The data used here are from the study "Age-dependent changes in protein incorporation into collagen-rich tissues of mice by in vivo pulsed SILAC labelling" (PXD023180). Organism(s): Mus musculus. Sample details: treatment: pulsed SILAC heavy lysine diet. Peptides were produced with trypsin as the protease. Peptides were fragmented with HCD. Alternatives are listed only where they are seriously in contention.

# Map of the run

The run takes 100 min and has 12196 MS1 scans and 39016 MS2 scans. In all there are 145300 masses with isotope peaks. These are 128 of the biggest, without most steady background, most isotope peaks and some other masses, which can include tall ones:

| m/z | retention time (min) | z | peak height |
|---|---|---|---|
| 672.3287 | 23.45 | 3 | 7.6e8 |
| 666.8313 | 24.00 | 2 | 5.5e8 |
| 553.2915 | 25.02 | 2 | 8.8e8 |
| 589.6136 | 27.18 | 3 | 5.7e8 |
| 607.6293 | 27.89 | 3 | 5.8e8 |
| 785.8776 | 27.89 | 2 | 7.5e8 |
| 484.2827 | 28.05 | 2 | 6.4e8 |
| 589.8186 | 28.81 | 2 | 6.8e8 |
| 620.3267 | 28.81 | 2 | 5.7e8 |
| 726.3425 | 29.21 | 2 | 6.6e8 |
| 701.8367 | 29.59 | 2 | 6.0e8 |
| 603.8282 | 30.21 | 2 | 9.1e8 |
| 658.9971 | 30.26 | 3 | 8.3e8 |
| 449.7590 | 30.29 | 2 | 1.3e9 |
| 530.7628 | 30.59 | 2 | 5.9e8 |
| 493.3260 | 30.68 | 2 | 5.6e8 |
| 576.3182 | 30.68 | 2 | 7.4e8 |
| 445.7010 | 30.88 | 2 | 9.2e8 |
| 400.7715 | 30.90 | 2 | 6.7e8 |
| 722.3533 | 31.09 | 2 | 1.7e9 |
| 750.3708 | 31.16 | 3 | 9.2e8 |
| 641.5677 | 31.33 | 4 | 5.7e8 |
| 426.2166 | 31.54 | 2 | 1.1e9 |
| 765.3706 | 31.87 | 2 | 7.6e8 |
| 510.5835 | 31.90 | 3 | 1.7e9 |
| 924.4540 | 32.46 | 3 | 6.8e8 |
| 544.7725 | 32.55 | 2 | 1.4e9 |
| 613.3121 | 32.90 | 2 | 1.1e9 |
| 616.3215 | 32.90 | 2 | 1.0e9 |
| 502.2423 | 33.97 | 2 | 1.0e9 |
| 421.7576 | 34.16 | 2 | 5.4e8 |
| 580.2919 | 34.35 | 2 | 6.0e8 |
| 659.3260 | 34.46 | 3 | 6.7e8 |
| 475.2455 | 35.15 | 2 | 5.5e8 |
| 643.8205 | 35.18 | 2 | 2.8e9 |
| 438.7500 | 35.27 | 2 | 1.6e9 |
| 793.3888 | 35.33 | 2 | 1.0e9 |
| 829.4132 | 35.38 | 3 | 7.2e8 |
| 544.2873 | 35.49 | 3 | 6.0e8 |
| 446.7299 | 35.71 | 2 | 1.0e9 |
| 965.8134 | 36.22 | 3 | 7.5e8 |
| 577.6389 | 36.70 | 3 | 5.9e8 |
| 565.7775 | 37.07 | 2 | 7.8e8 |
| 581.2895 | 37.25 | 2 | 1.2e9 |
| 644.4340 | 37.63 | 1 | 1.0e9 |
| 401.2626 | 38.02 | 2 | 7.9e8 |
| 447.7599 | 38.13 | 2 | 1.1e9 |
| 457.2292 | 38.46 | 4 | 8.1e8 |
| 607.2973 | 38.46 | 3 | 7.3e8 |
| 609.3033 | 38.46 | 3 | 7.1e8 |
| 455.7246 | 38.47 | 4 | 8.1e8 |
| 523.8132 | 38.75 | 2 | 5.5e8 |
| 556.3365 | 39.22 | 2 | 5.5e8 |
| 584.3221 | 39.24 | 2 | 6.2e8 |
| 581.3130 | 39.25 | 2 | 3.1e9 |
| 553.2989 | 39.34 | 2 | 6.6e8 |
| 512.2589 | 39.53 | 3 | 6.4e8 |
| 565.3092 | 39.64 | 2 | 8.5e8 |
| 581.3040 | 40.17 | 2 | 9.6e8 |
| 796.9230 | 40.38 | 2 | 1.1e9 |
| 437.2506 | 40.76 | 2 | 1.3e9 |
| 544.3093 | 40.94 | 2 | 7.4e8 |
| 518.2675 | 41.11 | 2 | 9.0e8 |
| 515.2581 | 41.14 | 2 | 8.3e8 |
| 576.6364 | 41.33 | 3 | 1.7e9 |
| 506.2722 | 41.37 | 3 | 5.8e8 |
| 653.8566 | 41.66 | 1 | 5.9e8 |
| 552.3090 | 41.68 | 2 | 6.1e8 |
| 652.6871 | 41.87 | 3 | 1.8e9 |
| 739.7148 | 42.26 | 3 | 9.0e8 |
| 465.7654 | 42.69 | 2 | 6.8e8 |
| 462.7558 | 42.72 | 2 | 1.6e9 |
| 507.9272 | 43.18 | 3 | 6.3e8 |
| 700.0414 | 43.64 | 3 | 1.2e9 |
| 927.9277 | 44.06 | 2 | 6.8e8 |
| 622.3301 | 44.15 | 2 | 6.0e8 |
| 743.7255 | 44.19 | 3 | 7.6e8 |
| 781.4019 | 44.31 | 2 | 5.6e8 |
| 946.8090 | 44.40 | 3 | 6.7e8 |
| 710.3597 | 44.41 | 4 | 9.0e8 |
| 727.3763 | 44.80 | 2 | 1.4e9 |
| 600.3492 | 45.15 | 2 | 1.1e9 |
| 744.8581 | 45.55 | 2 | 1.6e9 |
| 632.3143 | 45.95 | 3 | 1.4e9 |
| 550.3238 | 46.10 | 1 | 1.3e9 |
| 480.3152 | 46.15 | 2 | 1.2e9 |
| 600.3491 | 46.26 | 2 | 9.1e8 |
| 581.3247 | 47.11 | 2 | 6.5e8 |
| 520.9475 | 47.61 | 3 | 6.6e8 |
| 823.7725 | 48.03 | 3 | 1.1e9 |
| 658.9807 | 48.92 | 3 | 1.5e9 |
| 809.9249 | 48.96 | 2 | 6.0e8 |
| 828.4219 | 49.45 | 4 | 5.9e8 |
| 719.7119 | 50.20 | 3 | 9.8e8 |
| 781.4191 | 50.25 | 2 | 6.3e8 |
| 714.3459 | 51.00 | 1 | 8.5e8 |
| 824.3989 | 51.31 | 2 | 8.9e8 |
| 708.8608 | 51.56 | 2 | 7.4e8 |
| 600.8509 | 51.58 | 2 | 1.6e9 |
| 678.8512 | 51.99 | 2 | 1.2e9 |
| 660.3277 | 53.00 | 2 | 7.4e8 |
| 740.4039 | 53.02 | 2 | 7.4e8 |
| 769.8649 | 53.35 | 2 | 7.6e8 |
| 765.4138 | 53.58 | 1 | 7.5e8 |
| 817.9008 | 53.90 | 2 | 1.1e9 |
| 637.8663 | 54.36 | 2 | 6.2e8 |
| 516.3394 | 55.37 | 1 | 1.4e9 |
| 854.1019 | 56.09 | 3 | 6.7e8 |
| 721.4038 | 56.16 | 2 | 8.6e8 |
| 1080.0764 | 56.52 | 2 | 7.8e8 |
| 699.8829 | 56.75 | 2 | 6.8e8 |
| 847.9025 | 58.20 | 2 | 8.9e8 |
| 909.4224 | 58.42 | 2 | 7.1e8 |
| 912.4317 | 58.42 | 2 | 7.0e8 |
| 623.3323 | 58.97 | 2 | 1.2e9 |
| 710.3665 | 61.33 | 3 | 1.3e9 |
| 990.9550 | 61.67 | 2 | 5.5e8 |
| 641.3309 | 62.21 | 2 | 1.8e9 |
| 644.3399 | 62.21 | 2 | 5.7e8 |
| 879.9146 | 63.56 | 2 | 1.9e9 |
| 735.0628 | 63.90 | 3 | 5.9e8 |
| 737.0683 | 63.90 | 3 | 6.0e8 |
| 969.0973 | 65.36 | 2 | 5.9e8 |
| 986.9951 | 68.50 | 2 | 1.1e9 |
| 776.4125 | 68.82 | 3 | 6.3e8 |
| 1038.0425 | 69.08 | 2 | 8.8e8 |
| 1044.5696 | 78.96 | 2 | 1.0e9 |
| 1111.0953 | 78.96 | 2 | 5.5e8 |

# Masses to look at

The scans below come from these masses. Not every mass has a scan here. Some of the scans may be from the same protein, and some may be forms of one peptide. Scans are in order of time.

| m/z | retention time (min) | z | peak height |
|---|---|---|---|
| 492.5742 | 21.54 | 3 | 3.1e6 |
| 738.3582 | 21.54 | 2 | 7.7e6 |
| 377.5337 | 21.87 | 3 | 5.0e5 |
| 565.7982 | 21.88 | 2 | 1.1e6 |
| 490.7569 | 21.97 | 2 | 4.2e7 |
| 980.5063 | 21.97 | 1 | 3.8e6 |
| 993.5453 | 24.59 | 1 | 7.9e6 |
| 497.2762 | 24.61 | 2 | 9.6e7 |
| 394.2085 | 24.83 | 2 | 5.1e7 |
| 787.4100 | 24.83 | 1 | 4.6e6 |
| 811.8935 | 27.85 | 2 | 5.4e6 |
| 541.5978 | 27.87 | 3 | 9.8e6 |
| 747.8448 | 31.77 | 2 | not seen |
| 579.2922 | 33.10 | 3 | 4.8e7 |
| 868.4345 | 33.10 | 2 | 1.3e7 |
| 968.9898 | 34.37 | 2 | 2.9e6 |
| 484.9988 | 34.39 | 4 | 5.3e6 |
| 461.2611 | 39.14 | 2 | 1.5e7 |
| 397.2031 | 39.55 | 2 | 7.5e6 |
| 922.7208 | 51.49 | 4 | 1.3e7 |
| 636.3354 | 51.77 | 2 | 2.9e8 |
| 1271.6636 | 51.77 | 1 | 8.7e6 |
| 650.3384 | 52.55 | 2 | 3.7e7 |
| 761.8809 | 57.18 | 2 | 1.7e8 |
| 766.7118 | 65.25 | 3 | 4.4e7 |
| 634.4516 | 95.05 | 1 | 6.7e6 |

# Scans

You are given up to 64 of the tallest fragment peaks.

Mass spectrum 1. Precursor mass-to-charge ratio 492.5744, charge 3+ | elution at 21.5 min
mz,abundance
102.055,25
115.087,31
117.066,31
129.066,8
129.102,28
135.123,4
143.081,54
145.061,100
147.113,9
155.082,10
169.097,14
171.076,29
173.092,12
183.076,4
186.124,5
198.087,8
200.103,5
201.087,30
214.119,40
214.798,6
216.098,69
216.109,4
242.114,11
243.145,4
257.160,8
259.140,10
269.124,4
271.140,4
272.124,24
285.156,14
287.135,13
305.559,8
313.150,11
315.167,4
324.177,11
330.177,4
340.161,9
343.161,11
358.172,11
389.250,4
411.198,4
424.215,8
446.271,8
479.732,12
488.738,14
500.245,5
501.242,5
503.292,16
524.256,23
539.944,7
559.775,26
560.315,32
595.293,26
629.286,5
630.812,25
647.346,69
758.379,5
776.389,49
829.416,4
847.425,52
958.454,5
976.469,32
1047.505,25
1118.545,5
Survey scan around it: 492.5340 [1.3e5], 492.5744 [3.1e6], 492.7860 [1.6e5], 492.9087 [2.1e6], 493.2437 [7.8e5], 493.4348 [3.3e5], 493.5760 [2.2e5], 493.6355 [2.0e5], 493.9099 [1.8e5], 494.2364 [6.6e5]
Candidates, best first:
1) SGAAAAAEAESGGGGGKK | near certain, 99%
Source protein: Myosin-1 (Myh1, Q5SX40)
Peak annotations: 147.11 = y1; 389.25 = y4; 446.27 = y5; 503.29 = y6; 560.32 = y7; 647.35 = y8; 324.18 = y8 2+; 776.39 = y9; 847.43 = y10; 424.22 = y10 2+; 976.47 = y11; 488.74 = y11 2+; 1047.51 = y12; 524.26 = y12 2+; 1118.55 = y13; 559.78 = y13 2+; 595.29 = y14 2+; 630.81 = y15 2+; 145.06 = b2; 216.10 = b3; 287.14 = b4; 358.17 = b5; 500.25 = b7; 629.29 = b8; 129.10 = y1-H2O; 758.38 = y9-H2O; 829.42 = y10-H2O; 958.45 = y11-H2O; 479.73 = y11-H2O 2+; 198.09 = b3-H2O; 269.12 = b4-H2O; 340.16 = b5-H2O; 411.20 = b6-H2O; 117.07 = a2; 259.14 = a4; 330.18 = a5; 115.09 = int(AA-CO); 129.07 = int(GA); 143.08 = int(AA); 173.09 = int(AE-CO); 183.08 = int(AE-H2O); 186.12 = int(GK); 200.10 = int(GAA); 201.09 = int(AE); 214.12 = int(AAA); 243.15 = int(GGK); 271.14 = int(GAAA); 272.12 = int(AAE); 285.16 = int(AAAA); 343.16 = int(AAAE); 102.06 = E immonium

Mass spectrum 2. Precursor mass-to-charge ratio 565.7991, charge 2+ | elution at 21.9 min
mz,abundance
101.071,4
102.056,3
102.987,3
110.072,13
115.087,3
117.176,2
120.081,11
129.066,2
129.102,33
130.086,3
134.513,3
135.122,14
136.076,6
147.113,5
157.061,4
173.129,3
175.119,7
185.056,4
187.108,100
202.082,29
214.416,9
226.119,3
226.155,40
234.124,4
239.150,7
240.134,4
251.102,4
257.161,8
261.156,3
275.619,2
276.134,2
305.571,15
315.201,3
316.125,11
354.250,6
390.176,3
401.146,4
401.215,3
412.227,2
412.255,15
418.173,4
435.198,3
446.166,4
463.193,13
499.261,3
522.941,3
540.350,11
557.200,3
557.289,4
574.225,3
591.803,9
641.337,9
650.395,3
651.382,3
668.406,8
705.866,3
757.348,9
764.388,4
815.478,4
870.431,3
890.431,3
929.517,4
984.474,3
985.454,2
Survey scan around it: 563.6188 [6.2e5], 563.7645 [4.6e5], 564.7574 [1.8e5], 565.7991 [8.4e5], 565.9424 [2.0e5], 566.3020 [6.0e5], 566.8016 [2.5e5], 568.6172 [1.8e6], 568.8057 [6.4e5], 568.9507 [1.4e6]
Candidates, best first:
1) SNNFQKPKPA | near certain, 99%
Source protein: Myosin-1 (Myh1, Q5SX40) (or a close relative)
Peak annotations: 187.11 = y2; 315.20 = y3; 412.26 = y4; 540.35 = y5; 668.41 = y6; 815.48 = y7; 929.52 = y8; 202.08 = b2; 316.13 = b3; 463.19 = b4; 651.38 = y6-NH3; 185.06 = b2-NH3; 446.17 = b4-NH3; 574.23 = b5-NH3; 435.20 = a4; 557.29 = prec-NH3 2+; 226.16 = int(KP); 257.16 = int(QK); 276.13 = int(FQ); 354.25 = int(KPK); 390.18 = int(NFQ); 101.07 = Q immonium; 120.08 = F immonium

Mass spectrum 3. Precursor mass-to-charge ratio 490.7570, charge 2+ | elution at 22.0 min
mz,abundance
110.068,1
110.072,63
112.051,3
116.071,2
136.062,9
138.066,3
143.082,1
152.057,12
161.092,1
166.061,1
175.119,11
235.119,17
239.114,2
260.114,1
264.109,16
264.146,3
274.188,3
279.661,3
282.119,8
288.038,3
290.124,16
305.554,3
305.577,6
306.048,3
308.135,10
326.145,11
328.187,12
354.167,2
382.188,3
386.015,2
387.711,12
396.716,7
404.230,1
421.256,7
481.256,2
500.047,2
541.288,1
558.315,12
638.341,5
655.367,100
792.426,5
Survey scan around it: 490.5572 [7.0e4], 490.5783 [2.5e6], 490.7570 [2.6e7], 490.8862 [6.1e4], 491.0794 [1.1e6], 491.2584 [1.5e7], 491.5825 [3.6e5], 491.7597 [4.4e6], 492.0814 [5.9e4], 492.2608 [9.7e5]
Candidates, best first:
1) STHPHFVR | near certain, 99%
Source protein: Myosin-1 (Myh1, Q5SX40) (or a close relative)
Peak annotations: 175.12 = y1; 274.19 = y2; 421.26 = y3; 558.32 = y4; 279.66 = y4 2+; 655.37 = y5; 328.19 = y5 2+; 792.43 = y6; 396.72 = y6 2+; 326.15 = b3; 354.17 = b6 2+; 404.23 = y3-NH3; 541.29 = y4-NH3; 638.34 = y5-NH3; 308.14 = b3-H2O; 161.09 = a2; 235.12 = int(HP); 239.11 = int(TH); 382.19 = int(PHF); 481.26 = int(PHFV); 110.07 = H immonium

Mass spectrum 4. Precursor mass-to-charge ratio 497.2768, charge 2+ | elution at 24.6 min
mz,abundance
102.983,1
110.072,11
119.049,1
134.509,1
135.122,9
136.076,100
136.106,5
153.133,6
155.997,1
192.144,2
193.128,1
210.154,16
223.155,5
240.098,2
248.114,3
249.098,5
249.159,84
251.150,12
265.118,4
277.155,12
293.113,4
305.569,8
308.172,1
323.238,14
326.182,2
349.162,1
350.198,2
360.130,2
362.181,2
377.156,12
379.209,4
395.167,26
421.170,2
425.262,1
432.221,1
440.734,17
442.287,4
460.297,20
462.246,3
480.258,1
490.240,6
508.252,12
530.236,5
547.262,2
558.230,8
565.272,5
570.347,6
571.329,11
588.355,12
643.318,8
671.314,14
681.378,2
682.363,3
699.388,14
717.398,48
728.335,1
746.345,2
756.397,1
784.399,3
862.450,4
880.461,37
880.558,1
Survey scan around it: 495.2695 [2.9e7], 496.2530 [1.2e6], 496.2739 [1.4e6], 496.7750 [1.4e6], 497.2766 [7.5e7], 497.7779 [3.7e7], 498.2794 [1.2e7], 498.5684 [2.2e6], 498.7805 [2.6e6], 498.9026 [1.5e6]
Candidates, best first:
1) LYEQHLGK[Label:13C(6)] | near certain, 99%
Source protein: Myosin-1 (Myh1, Q5SX40) (or a close relative)
Peak annotations: 153.13 = y1; 210.15 = y2; 323.24 = y3; 460.30 = y4; 588.36 = y5; 717.40 = y6; 880.46 = y7; 440.73 = y7 2+; 277.16 = b2; 671.31 = b5; 784.40 = b6; 135.12 = y1-H2O; 136.11 = y1-NH3; 192.14 = y2-H2O; 193.13 = y2-NH3; 442.29 = y4-H2O; 571.33 = y5-NH3; 699.39 = y6-H2O; 350.20 = y6-H2O 2+; 862.45 = y7-H2O; 432.22 = y7-NH3 2+; 249.16 = a2; 643.32 = a5; 223.16 = int(HL-CO); 251.15 = int(HL); 265.12 = int(YE-CO); 293.11 = int(YE); 308.17 = int(HLG); 377.16 = int(EQH-H2O); 379.21 = int(QHL); 395.17 = int(EQH); 421.17 = int(YEQ); 508.25 = int(EQHL); 558.23 = int(YEQH); 110.07 = H immonium; 136.08 = Y immonium

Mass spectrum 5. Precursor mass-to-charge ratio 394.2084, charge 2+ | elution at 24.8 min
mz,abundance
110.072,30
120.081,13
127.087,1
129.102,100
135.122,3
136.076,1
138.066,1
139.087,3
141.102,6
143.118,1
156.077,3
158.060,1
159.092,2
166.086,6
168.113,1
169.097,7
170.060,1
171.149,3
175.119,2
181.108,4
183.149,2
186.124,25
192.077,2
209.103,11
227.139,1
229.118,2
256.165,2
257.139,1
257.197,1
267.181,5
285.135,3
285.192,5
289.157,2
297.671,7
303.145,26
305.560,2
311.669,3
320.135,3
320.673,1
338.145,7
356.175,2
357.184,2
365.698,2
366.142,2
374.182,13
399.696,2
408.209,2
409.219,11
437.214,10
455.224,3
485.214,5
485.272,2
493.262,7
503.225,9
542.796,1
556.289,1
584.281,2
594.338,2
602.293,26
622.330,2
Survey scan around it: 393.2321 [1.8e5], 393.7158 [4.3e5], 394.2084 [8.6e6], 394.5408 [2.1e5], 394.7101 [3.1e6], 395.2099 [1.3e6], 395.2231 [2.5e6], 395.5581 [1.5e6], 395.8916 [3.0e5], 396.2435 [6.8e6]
Candidates, best first:
1) GKVEAHF | near certain, 99%
Source protein: Myosin-1 (Myh1, Q5SX40)
Peak annotations: 166.09 = y1; 303.15 = y2; 374.18 = y3; 503.23 = y4; 602.29 = y5; 365.70 = y6 2+; 186.12 = b2; 285.19 = b3; 485.27 = b5; 622.33 = b6; 311.67 = b6 2+; 285.14 = y2-H2O; 485.21 = y4-H2O; 584.28 = y5-H2O; 357.18 = y6-NH3 2+; 168.11 = b2-H2O; 169.10 = b2-NH3; 267.18 = b3-H2O; 257.20 = a3; 594.34 = a6; 181.11 = int(AH-CO); 209.10 = int(AH); 229.12 = int(VE); 320.14 = int(EAH-H2O); 338.15 = int(EAH); 437.21 = int(VEAH); 110.07 = H immonium; 120.08 = F immonium

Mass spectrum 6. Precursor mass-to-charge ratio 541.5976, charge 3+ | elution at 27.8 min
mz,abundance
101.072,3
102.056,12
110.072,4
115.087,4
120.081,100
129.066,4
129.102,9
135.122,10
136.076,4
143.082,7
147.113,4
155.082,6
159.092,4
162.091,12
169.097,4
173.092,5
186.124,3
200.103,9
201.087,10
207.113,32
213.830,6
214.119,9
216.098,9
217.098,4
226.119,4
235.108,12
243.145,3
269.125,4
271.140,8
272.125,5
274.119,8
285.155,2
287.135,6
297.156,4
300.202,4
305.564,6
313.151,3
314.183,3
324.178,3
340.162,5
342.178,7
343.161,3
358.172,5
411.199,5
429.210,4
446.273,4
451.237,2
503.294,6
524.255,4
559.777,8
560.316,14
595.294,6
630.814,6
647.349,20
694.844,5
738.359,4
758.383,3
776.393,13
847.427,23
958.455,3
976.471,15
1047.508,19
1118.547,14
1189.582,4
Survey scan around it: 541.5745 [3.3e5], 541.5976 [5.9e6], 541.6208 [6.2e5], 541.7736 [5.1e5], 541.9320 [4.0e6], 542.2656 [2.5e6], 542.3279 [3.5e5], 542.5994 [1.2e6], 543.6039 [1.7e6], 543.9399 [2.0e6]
Compared with scan 1, this peptide measures about 147.07 Da heavier. The peaks in common include scan 1's y10, y11, y12, y12 2+, y13, y13 2+, y14 2+ and y15 2+.
Candidates, best first:
1) FSGAAAAAEAESGGGGGKK | near certain, 99%
Source protein: Myosin-1 (Myh1, Q5SX40)
Peak annotations: 147.11 = y1; 446.27 = y5; 503.29 = y6; 560.32 = y7; 647.35 = y8; 324.18 = y8 2+; 776.39 = y9; 847.43 = y10; 976.47 = y11; 1047.51 = y12; 524.26 = y12 2+; 1118.55 = y13; 559.78 = y13 2+; 1189.58 = y14; 595.29 = y14 2+; 630.81 = y15 2+; 694.84 = y17 2+; 738.36 = y18 2+; 235.11 = b2; 129.10 = y1-H2O; 758.38 = y9-H2O; 958.46 = y11-H2O; 217.10 = b2-H2O; 274.12 = b3-H2O; 207.11 = a2; 101.07 = int(GA-CO); 115.09 = int(AA-CO); 129.07 = int(GA); 143.08 = int(AA); 173.09 = int(AE-CO); 186.12 = int(GK); 200.10 = int(GAA); 201.09 = int(AE); 214.12 = int(AAA); 216.10 = int(SGA); 243.15 = int(GGK); 271.14 = int(GAAA); 272.13 = int(AAE); 285.16 = int(AAAA); 287.14 = int(SGAA); 343.16 = int(AAAE); 102.06 = E immonium; 120.08 = F immonium

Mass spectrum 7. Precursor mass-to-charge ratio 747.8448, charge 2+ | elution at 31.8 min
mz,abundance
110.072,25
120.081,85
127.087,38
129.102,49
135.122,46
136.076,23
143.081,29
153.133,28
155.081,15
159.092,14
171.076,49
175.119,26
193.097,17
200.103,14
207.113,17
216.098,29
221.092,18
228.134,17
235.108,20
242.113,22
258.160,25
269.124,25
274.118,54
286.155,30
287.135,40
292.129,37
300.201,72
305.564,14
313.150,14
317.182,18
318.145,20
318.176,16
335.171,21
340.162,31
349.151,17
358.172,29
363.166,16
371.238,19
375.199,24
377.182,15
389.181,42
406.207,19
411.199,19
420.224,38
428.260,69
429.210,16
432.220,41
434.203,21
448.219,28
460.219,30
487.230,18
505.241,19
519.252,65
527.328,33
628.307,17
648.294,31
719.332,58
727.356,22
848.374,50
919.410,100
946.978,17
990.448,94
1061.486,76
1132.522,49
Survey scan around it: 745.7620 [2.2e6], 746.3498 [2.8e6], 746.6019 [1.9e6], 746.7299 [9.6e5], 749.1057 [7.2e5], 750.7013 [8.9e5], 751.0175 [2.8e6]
Relative to scan 6, this peptide measures about 128.10 Da lighter. Shared peaks include scan 6's b2. Shifted by that mass: that scan's y5 to 318.18 (y4 here), y6 to 375.20 (y5 here), y7 to 432.22 (y6 here), y8 to 519.25 (y7 here), y9 to 648.29 (y8 here).
Candidates, best first:
1) FSGAAAAAEAESGGGGGK | near certain, 99%
Source protein: Myosin-1 (Myh1, Q5SX40)
Peak annotations: 318.18 = y4; 375.20 = y5; 432.22 = y6; 519.25 = y7; 648.29 = y8; 719.33 = y9; 848.37 = y10; 919.41 = y11; 990.45 = y12; 1061.49 = y13; 1132.52 = y14; 235.11 = b2; 292.13 = b3; 363.17 = b4; 434.20 = b5; 505.24 = b6; 129.10 = y1-H2O; 358.17 = y5-NH3; 274.12 = b3-H2O; 487.23 = b6-H2O; 207.11 = a2; 335.17 = a4; 406.21 = a5; 143.08 = int(AA); 200.10 = int(GAA); 216.10 = int(SGA); 287.14 = int(SGAA); 120.08 = F immonium

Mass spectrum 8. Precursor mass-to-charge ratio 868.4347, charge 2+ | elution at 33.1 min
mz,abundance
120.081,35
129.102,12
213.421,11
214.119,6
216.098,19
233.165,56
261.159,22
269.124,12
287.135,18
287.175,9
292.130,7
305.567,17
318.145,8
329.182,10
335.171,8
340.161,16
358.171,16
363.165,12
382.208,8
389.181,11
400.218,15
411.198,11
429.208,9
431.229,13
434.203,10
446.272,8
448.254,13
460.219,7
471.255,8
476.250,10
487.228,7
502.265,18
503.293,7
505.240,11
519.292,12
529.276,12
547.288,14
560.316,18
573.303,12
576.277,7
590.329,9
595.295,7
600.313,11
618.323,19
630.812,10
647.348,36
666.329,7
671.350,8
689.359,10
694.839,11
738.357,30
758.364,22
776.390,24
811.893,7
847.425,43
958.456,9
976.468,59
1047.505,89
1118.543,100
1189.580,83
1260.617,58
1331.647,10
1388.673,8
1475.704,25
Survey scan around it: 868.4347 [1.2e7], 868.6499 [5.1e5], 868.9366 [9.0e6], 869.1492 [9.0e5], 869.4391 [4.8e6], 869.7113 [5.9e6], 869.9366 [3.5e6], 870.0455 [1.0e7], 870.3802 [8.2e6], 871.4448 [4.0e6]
Compared with scan 6, the neutral mass is about 113.08 Da heavier. The peaks in common include scan 6's y11, y12, y13, y14, y14 2+, y15 2+, y17 2+ and y18 2+.
Candidates, best first:
1) LFSGAAAAAEAESGGGGGKK | near certain, 99%
Source protein: Myosin-1 (Myh1, Q5SX40)
Peak annotations: 446.27 = y5; 503.29 = y6; 560.32 = y7; 647.35 = y8; 776.39 = y9; 847.43 = y10; 976.47 = y11; 1047.51 = y12; 1118.54 = y13; 1189.58 = y14; 595.30 = y14 2+; 1260.62 = y15; 630.81 = y15 2+; 1331.65 = y16; 666.33 = y16 2+; 1388.67 = y17; 694.84 = y17 2+; 1475.70 = y18; 738.36 = y18 2+; 811.89 = y19 2+; 261.16 = b2; 476.25 = b5; 547.29 = b6; 618.32 = b7; 689.36 = b8; 129.10 = y1-H2O; 958.46 = y11-H2O; 529.28 = b6-H2O; 600.31 = b7-H2O; 671.35 = b8-H2O; 233.17 = a2; 448.25 = a5; 519.29 = a6; 590.33 = a7; 214.12 = int(AAA); 216.10 = int(SGA); 287.14 = int(SGAA); 292.13 = int(FSG); 363.17 = int(FSGA); 120.08 = F immonium

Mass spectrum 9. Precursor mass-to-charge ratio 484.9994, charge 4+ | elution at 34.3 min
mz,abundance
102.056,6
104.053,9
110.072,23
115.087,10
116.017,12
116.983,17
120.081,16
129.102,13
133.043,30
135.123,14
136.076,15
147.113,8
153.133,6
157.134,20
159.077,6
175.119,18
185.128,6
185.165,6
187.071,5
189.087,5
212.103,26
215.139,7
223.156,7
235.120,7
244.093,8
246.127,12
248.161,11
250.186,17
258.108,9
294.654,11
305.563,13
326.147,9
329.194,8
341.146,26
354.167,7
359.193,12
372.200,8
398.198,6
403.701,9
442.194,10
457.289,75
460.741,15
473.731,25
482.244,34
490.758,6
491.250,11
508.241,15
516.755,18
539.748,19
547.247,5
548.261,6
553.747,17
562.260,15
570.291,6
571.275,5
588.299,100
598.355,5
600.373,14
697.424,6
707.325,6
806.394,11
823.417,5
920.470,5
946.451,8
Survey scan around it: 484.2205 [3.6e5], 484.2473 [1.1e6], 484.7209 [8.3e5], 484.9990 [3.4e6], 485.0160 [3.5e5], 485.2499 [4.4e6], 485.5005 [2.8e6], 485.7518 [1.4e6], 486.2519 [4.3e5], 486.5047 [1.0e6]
Candidates, best first:
1) STHPHFVRC[Carbamidomethyl]IIPNETK as its M+1 isotope | toss-up, 45%
2) STHPHFVRC[Carbamidomethyl]LIPNETK as its M+1 isotope | toss-up, 45%
Mass alone cannot separate the I and L versions.
Source protein: Myosin-1 (Myh1, Q5SX40) (or a close relative)
Peak annotations (first sequence): 147.11 = y1; 248.16 = y2; 491.25 = y4; 246.13 = y4 2+; 588.30 = y5; 294.65 = y5 2+; 189.09 = b2; 326.15 = b3; 212.10 = b4 2+; 707.33 = b6; 354.17 = b6 2+; 806.39 = b7; 403.70 = b7 2+; 129.10 = y1-H2O; 359.19 = y3-H2O; 570.29 = y5-H2O; 571.28 = y5-NH3; 341.15 = int(PNE); 442.19 = int(PNET); 102.06 = E immonium; 110.07 = H immonium; 120.08 = F immonium; 133.04 = C(cam) immonium

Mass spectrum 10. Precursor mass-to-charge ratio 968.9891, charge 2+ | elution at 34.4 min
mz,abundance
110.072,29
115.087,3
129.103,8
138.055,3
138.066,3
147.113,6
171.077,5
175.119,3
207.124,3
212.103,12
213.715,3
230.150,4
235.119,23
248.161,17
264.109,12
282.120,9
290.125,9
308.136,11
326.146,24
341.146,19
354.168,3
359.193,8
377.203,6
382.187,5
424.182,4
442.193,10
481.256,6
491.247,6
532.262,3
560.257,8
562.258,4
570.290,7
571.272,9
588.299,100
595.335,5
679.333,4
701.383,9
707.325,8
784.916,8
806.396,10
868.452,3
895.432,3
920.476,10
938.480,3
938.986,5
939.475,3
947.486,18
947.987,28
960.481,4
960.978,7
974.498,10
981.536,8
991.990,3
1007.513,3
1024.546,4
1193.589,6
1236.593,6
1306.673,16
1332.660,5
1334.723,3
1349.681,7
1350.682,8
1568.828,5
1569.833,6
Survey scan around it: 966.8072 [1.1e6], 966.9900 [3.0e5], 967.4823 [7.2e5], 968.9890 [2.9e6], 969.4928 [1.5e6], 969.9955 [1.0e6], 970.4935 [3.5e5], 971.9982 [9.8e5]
Candidates, best first:
1) STHPHFVR[Deamidated]C[Carbamidomethyl]IIPNETK | toss-up, 45%
2) STHPHFVR[Deamidated]C[Carbamidomethyl]LIPNETK | toss-up, 45%
Mass alone cannot separate the I and L versions.
Source protein: Myosin-1 (Myh1, Q5SX40) (or a close relative)
Peak annotations (first sequence): 147.11 = y1; 248.16 = y2; 377.20 = y3; 491.25 = y4; 588.30 = y5; 701.38 = y6; 974.50 = y8; 326.15 = b3; 560.26 = b5; 707.33 = b6; 806.40 = b7; 562.26 = b9 2+; 1236.59 = b10; 1349.68 = b11; 129.10 = y1-H2O; 230.15 = y2-H2O; 359.19 = y3-H2O; 570.29 = y5-H2O; 571.27 = y5-NH3; 171.08 = b2-H2O; 308.14 = b3-H2O; 1332.66 = b11-NH3; 532.26 = a5; 679.33 = a6; 960.48 = prec-NH3 2+; 207.12 = int(HP-CO); 212.10 = int(PN); 235.12 = int(HP); 341.15 = int(PNE); 382.19 = int(PHF); 442.19 = int(PNET); 481.26 = int(PHFV); 110.07 = H immonium; 960.98 = prec-NH3 2+ M+1; 1350.68 = b11 M+1

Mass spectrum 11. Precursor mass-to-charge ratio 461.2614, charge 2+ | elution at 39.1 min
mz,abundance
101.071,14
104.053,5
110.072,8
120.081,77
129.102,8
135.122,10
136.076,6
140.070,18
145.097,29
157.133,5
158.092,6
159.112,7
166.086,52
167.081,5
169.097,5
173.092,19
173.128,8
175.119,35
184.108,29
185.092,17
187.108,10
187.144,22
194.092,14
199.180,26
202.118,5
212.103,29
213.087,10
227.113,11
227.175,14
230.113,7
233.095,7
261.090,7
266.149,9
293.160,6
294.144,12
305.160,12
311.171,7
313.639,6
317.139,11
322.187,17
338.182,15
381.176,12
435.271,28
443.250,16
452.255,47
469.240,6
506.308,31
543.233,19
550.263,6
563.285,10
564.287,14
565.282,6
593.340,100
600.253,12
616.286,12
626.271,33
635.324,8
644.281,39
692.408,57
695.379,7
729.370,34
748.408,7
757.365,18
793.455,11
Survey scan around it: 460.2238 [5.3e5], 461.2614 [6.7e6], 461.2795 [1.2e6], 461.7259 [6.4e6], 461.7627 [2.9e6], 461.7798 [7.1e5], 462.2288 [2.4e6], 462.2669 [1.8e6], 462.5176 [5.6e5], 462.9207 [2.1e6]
Candidates, best first:
1) QTVSALFR | near certain, 99%
Source protein: Myosin-1 (Myh1, Q5SX40) (or a close relative)
Peak annotations: 175.12 = y1; 322.19 = y2; 435.27 = y3; 506.31 = y4; 593.34 = y5; 692.41 = y6; 793.46 = y7; 230.11 = b2; 158.09 = y1-NH3; 305.16 = y2-NH3; 212.10 = b2-H2O; 213.09 = b2-NH3; 311.17 = b3-H2O; 469.24 = b5-H2O; 101.07 = a1; 202.12 = a2; 452.26 = prec-H2O 2+; 159.11 = int(VS-CO); 169.10 = int(VS-H2O); 187.11 = int(VS); 120.08 = F immonium

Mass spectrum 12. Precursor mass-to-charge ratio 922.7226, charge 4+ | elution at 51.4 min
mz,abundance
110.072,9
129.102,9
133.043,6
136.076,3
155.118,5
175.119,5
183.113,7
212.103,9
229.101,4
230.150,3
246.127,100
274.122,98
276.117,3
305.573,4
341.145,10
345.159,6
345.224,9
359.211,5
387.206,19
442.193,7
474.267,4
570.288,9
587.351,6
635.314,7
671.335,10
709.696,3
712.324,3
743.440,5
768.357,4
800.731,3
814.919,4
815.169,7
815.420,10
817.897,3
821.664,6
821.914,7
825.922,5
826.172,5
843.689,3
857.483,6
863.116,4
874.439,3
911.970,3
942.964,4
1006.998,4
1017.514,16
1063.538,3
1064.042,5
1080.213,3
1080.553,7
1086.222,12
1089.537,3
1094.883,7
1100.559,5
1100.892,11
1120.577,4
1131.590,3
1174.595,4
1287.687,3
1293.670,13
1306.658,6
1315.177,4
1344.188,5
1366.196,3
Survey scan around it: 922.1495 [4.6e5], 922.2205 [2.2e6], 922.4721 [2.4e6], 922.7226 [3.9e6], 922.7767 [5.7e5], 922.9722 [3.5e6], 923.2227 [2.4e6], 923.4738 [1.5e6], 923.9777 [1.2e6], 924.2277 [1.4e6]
Candidates, best first:
1) C[Carbamidomethyl]IIPNETKTPGAMEHELVLHQLRC[Carbamidomethyl]N[Deamidated]GVLEGIR as its M+2 isotope | toss-up, 50%
2) C[Carbamidomethyl]IIPNETKTPGAMEHELVLHQ[Deamidated]LRC[Carbamidomethyl]NGVLEGIR as its M+2 isotope | long shot, 20%
3) C[Carbamidomethyl]IIPN[Deamidated]ETKTPGAMEHELVLHQLRC[Carbamidomethyl]NGVLEGIR as its M+2 isotope | long shot, 15%
Source protein: Myosin-1 (Myh1, Q5SX40) (or a close relative)
Peak annotations (first sequence): 175.12 = y1; 345.22 = y3; 474.27 = y4; 587.35 = y5; 743.44 = y7; 1174.60 = y10; 1287.69 = y11; 1315.18 = y23 2+; 1100.56 = y29 3+; 274.12 = b2; 387.21 = b3; 1306.66 = y23-NH3 2+; 133.04 = a1; 246.13 = a2; 359.21 = a3; 212.10 = int(PN); 230.15 = int(TK); 341.15 = int(PNE); 442.19 = int(PNET); 570.29 = int(PNETK); 671.34 = int(PNETKT); 110.07 = H immonium; 1100.89 = y29 3+ M+1

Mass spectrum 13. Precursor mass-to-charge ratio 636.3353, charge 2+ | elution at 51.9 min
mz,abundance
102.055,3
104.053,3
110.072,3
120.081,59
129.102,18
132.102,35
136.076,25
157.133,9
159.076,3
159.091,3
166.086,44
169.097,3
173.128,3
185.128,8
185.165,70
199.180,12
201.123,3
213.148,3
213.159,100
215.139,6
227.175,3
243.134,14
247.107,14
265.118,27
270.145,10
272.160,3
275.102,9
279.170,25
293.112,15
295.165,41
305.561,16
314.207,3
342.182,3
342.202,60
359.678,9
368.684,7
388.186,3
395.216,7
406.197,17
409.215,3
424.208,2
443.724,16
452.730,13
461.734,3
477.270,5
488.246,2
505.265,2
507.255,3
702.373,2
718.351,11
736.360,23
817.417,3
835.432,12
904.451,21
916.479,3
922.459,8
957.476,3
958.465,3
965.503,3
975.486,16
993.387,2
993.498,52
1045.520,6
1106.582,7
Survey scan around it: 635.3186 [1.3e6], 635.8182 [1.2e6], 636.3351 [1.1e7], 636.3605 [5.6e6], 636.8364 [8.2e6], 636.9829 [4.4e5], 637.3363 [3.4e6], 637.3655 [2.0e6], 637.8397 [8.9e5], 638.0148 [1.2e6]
Candidates, best first:
1) KGSSFQTVSALF | near certain, 99%
Source protein: Myosin-1 (Myh1, Q5SX40) (or a close relative)
Peak annotations: 166.09 = y1; 279.17 = y2; 507.26 = b5; 736.36 = b7; 368.68 = b7 2+; 835.43 = b8; 922.46 = b9; 461.73 = b9 2+; 993.50 = b10; 1106.58 = b11; 169.10 = b2-NH3; 718.35 = b7-H2O; 359.68 = b7-H2O 2+; 817.42 = b8-H2O; 409.22 = b8-H2O 2+; 904.45 = b9-H2O; 452.73 = b9-H2O 2+; 975.49 = b10-H2O; 488.25 = b10-H2O 2+; 965.50 = a10; 272.16 = int(SAL); 120.08 = F immonium

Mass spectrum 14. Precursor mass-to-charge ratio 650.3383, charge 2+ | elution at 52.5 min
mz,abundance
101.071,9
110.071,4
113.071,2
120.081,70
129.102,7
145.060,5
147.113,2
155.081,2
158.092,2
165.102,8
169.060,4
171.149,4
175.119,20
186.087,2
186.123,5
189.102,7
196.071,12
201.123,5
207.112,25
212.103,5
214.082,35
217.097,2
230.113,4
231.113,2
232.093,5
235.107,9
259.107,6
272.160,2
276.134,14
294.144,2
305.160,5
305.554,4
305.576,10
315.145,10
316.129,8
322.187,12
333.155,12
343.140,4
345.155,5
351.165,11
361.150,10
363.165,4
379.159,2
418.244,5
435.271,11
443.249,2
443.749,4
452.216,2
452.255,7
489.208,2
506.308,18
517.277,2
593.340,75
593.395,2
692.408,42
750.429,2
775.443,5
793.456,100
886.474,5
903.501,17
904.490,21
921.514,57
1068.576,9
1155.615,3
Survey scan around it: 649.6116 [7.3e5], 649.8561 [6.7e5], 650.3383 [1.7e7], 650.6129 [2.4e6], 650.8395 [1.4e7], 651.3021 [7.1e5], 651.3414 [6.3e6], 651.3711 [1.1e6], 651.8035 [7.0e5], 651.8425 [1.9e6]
Compared with scan 11, the neutral mass is about 378.15 Da heavier. Recurring here: scan 11's y1, y2, y3, y4, y5, y6 and y7.
Candidates, best first:
1) GSSFQTVSALFR | near certain, 99%
Source protein: Myosin-1 (Myh1, Q5SX40) (or a close relative)
Peak annotations: 175.12 = y1; 322.19 = y2; 435.27 = y3; 506.31 = y4; 593.34 = y5; 692.41 = y6; 793.46 = y7; 921.51 = y8; 1068.58 = y9; 1155.62 = y10; 145.06 = b2; 232.09 = b3; 379.16 = b4; 158.09 = y1-NH3; 305.16 = y2-NH3; 418.24 = y3-NH3; 775.44 = y7-H2O; 903.50 = y8-H2O; 904.49 = y8-NH3; 452.26 = y8-H2O 2+; 214.08 = b3-H2O; 361.15 = b4-H2O; 489.21 = b5-H2O; 351.17 = a4; 201.12 = int(TV); 207.11 = int(SF-CO); 212.10 = int(QT-H2O); 217.10 = int(SF-H2O); 230.11 = int(QT); 235.11 = int(SF); 272.16 = int(SAL); 276.13 = int(FQ); 345.16 = int(SFQ-H2O); 363.17 = int(SFQ); 101.07 = Q immonium; 120.08 = F immonium

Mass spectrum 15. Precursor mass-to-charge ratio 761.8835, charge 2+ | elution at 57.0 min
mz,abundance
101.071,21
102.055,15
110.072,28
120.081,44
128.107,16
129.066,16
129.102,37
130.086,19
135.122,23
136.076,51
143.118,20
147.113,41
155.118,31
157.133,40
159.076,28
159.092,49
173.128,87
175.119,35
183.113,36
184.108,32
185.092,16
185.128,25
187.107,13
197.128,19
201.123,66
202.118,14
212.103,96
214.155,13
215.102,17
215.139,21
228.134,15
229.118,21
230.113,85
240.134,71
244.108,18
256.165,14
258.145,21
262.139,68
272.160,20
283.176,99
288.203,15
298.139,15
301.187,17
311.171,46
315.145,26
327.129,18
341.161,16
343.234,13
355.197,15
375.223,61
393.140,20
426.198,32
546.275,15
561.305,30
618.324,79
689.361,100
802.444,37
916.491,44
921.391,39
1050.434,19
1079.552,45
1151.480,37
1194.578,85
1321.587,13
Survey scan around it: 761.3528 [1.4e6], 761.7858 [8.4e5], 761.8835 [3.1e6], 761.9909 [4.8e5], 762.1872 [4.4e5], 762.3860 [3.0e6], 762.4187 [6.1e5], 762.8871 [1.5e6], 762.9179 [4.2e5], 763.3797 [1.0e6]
Candidates, best first:
1) AGTVDYNIAGWLDK | near certain, 99%
Source protein: Myosin-1 (Myh1, Q5SX40)
Peak annotations: 147.11 = y1; 262.14 = y2; 375.22 = y3; 561.31 = y4; 618.32 = y5; 689.36 = y6; 802.44 = y7; 916.49 = y8; 1079.55 = y9; 1194.58 = y10; 129.07 = b2; 230.11 = b3; 129.10 = y1-H2O; 130.09 = y1-NH3; 212.10 = b3-H2O; 311.17 = b4-H2O; 426.20 = b5-H2O; 101.07 = a2; 202.12 = a3; 157.13 = int(IA-CO); 159.08 = int(GT); 173.13 = int(TV-CO); 183.11 = int(TV-H2O); 185.13 = int(IA); 187.11 = int(VD-CO); 201.12 = int(TV); 215.10 = int(VD); 228.13 = int(NI); 229.12 = int(LD); 240.13 = int(GTV-H2O); 244.11 = int(GW); 258.15 = int(GTV); 315.15 = int(AGW); 393.14 = int(DYN); 136.08 = Y immonium; 159.09 = W immonium

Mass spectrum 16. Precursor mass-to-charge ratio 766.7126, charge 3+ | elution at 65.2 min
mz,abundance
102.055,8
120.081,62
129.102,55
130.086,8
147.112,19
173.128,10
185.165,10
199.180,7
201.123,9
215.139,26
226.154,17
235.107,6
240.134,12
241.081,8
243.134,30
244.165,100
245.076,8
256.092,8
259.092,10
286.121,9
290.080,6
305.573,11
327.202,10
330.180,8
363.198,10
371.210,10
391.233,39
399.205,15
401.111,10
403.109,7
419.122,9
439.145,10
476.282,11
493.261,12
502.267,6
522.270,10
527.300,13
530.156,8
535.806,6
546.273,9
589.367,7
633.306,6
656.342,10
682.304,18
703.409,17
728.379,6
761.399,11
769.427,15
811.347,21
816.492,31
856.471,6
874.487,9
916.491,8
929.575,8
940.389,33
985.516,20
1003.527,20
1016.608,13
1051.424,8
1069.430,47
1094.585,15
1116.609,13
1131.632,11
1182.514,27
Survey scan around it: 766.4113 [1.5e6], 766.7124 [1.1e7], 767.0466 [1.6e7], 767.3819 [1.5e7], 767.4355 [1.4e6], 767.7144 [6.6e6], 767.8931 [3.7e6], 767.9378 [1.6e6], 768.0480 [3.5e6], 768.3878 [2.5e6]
Candidates, best first:
1) IEKPMGIFSILEEEC[Carbamidomethyl]MFPK | near certain, 99%
Source protein: Myosin-1 (Myh1, Q5SX40) (or a close relative)
Peak annotations: 147.11 = y1; 244.17 = y2; 391.23 = y3; 522.27 = y4; 682.30 = y5; 811.35 = y6; 940.39 = y7; 1069.43 = y8; 1182.51 = y9; 243.13 = b2; 656.34 = b6; 769.43 = b7; 916.49 = b8; 1003.53 = b9; 502.27 = b9 2+; 1116.61 = b10; 129.10 = y1-H2O; 130.09 = y1-NH3; 226.15 = y2-H2O; 1051.42 = y8-H2O; 985.52 = b9-H2O; 493.26 = b9-H2O 2+; 215.14 = a2; 173.13 = int(SI-CO); 201.12 = int(SI); 235.11 = int(FS); 241.08 = int(EE-H2O); 259.09 = int(EE); 286.12 = int(PMG); 290.08 = int(EC[Carbamidomethyl]); 399.21 = int(PMGI); 401.11 = int(EEC[Carbamidomethyl]-H2O); 419.12 = int(EEC[Carbamidomethyl]); 439.15 = int(C[Carbamidomethyl]MF); 546.27 = int(PMGIF); 633.31 = int(PMGIFS); 102.06 = E immonium; 120.08 = F immonium

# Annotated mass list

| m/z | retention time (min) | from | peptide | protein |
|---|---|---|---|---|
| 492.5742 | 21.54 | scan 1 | SGAAAAAEAESGGGGGKK | Myh1 |
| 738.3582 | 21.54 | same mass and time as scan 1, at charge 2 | SGAAAAAEAESGGGGGKK | Myh1 |
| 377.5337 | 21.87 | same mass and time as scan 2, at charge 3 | SNNFQKPKPA | Myh1 (or a close relative) |
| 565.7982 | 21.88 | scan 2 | SNNFQKPKPA | Myh1 (or a close relative) |
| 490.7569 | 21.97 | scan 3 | STHPHFVR | Myh1 (or a close relative) |
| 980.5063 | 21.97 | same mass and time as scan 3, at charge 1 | STHPHFVR | Myh1 (or a close relative) |
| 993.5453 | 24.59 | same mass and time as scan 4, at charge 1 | LYEQHLGK[Label:13C(6)] | Myh1 (or a close relative) |
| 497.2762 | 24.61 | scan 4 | LYEQHLGK[Label:13C(6)] | Myh1 (or a close relative) |
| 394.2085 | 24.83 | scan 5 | GKVEAHF | Myh1 |
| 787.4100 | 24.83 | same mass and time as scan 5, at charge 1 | GKVEAHF | Myh1 |
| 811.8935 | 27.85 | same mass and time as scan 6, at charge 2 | FSGAAAAAEAESGGGGGKK | Myh1 |
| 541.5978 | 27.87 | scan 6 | FSGAAAAAEAESGGGGGKK | Myh1 |
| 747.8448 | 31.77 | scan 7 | FSGAAAAAEAESGGGGGK | Myh1 |
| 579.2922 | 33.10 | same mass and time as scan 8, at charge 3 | LFSGAAAAAEAESGGGGGKK | Myh1 |
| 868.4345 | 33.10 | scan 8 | LFSGAAAAAEAESGGGGGKK | Myh1 |
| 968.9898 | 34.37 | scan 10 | STHPHFVR[Deamidated]C[Carbamidomethyl]IIPNETK (I or L uncertain) | Myh1 (or a close relative) |
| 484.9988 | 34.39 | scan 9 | STHPHFVRC[Carbamidomethyl]IIPNETK as its M+1 isotope (I or L uncertain) | Myh1 (or a close relative) |
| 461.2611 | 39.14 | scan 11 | QTVSALFR | Myh1 (or a close relative) |
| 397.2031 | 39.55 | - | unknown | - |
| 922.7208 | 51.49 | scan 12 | C[Carbamidomethyl]IIPNETKTPGAMEHELVLHQLRC[Carbamidomethyl]N[Deamidated]GVLEGIR as its M+2 isotope (uncertain) | Myh1 (or a close relative) |
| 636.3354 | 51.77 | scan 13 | KGSSFQTVSALF | Myh1 (or a close relative) |
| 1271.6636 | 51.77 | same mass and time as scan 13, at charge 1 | KGSSFQTVSALF | Myh1 (or a close relative) |
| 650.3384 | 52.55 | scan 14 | GSSFQTVSALFR | Myh1 (or a close relative) |
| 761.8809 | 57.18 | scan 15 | AGTVDYNIAGWLDK | Myh1 |
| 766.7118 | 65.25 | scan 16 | IEKPMGIFSILEEEC[Carbamidomethyl]MFPK | Myh1 (or a close relative) |
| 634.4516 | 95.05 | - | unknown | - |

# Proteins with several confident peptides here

- Scans 1, 2, 3, 4, 5, 6, 7, 8, 9, 10, 11, 12, 13, 14, 15 and 16: 15 peptides of Myosin-1 (Myh1, Q5SX40). These scans cover residues 527-545, 555-572, 574-580, 586-599, 623-642, 647-659 and 671-710 of its 1942 residues. 9 of the peptides could also come from a close relative.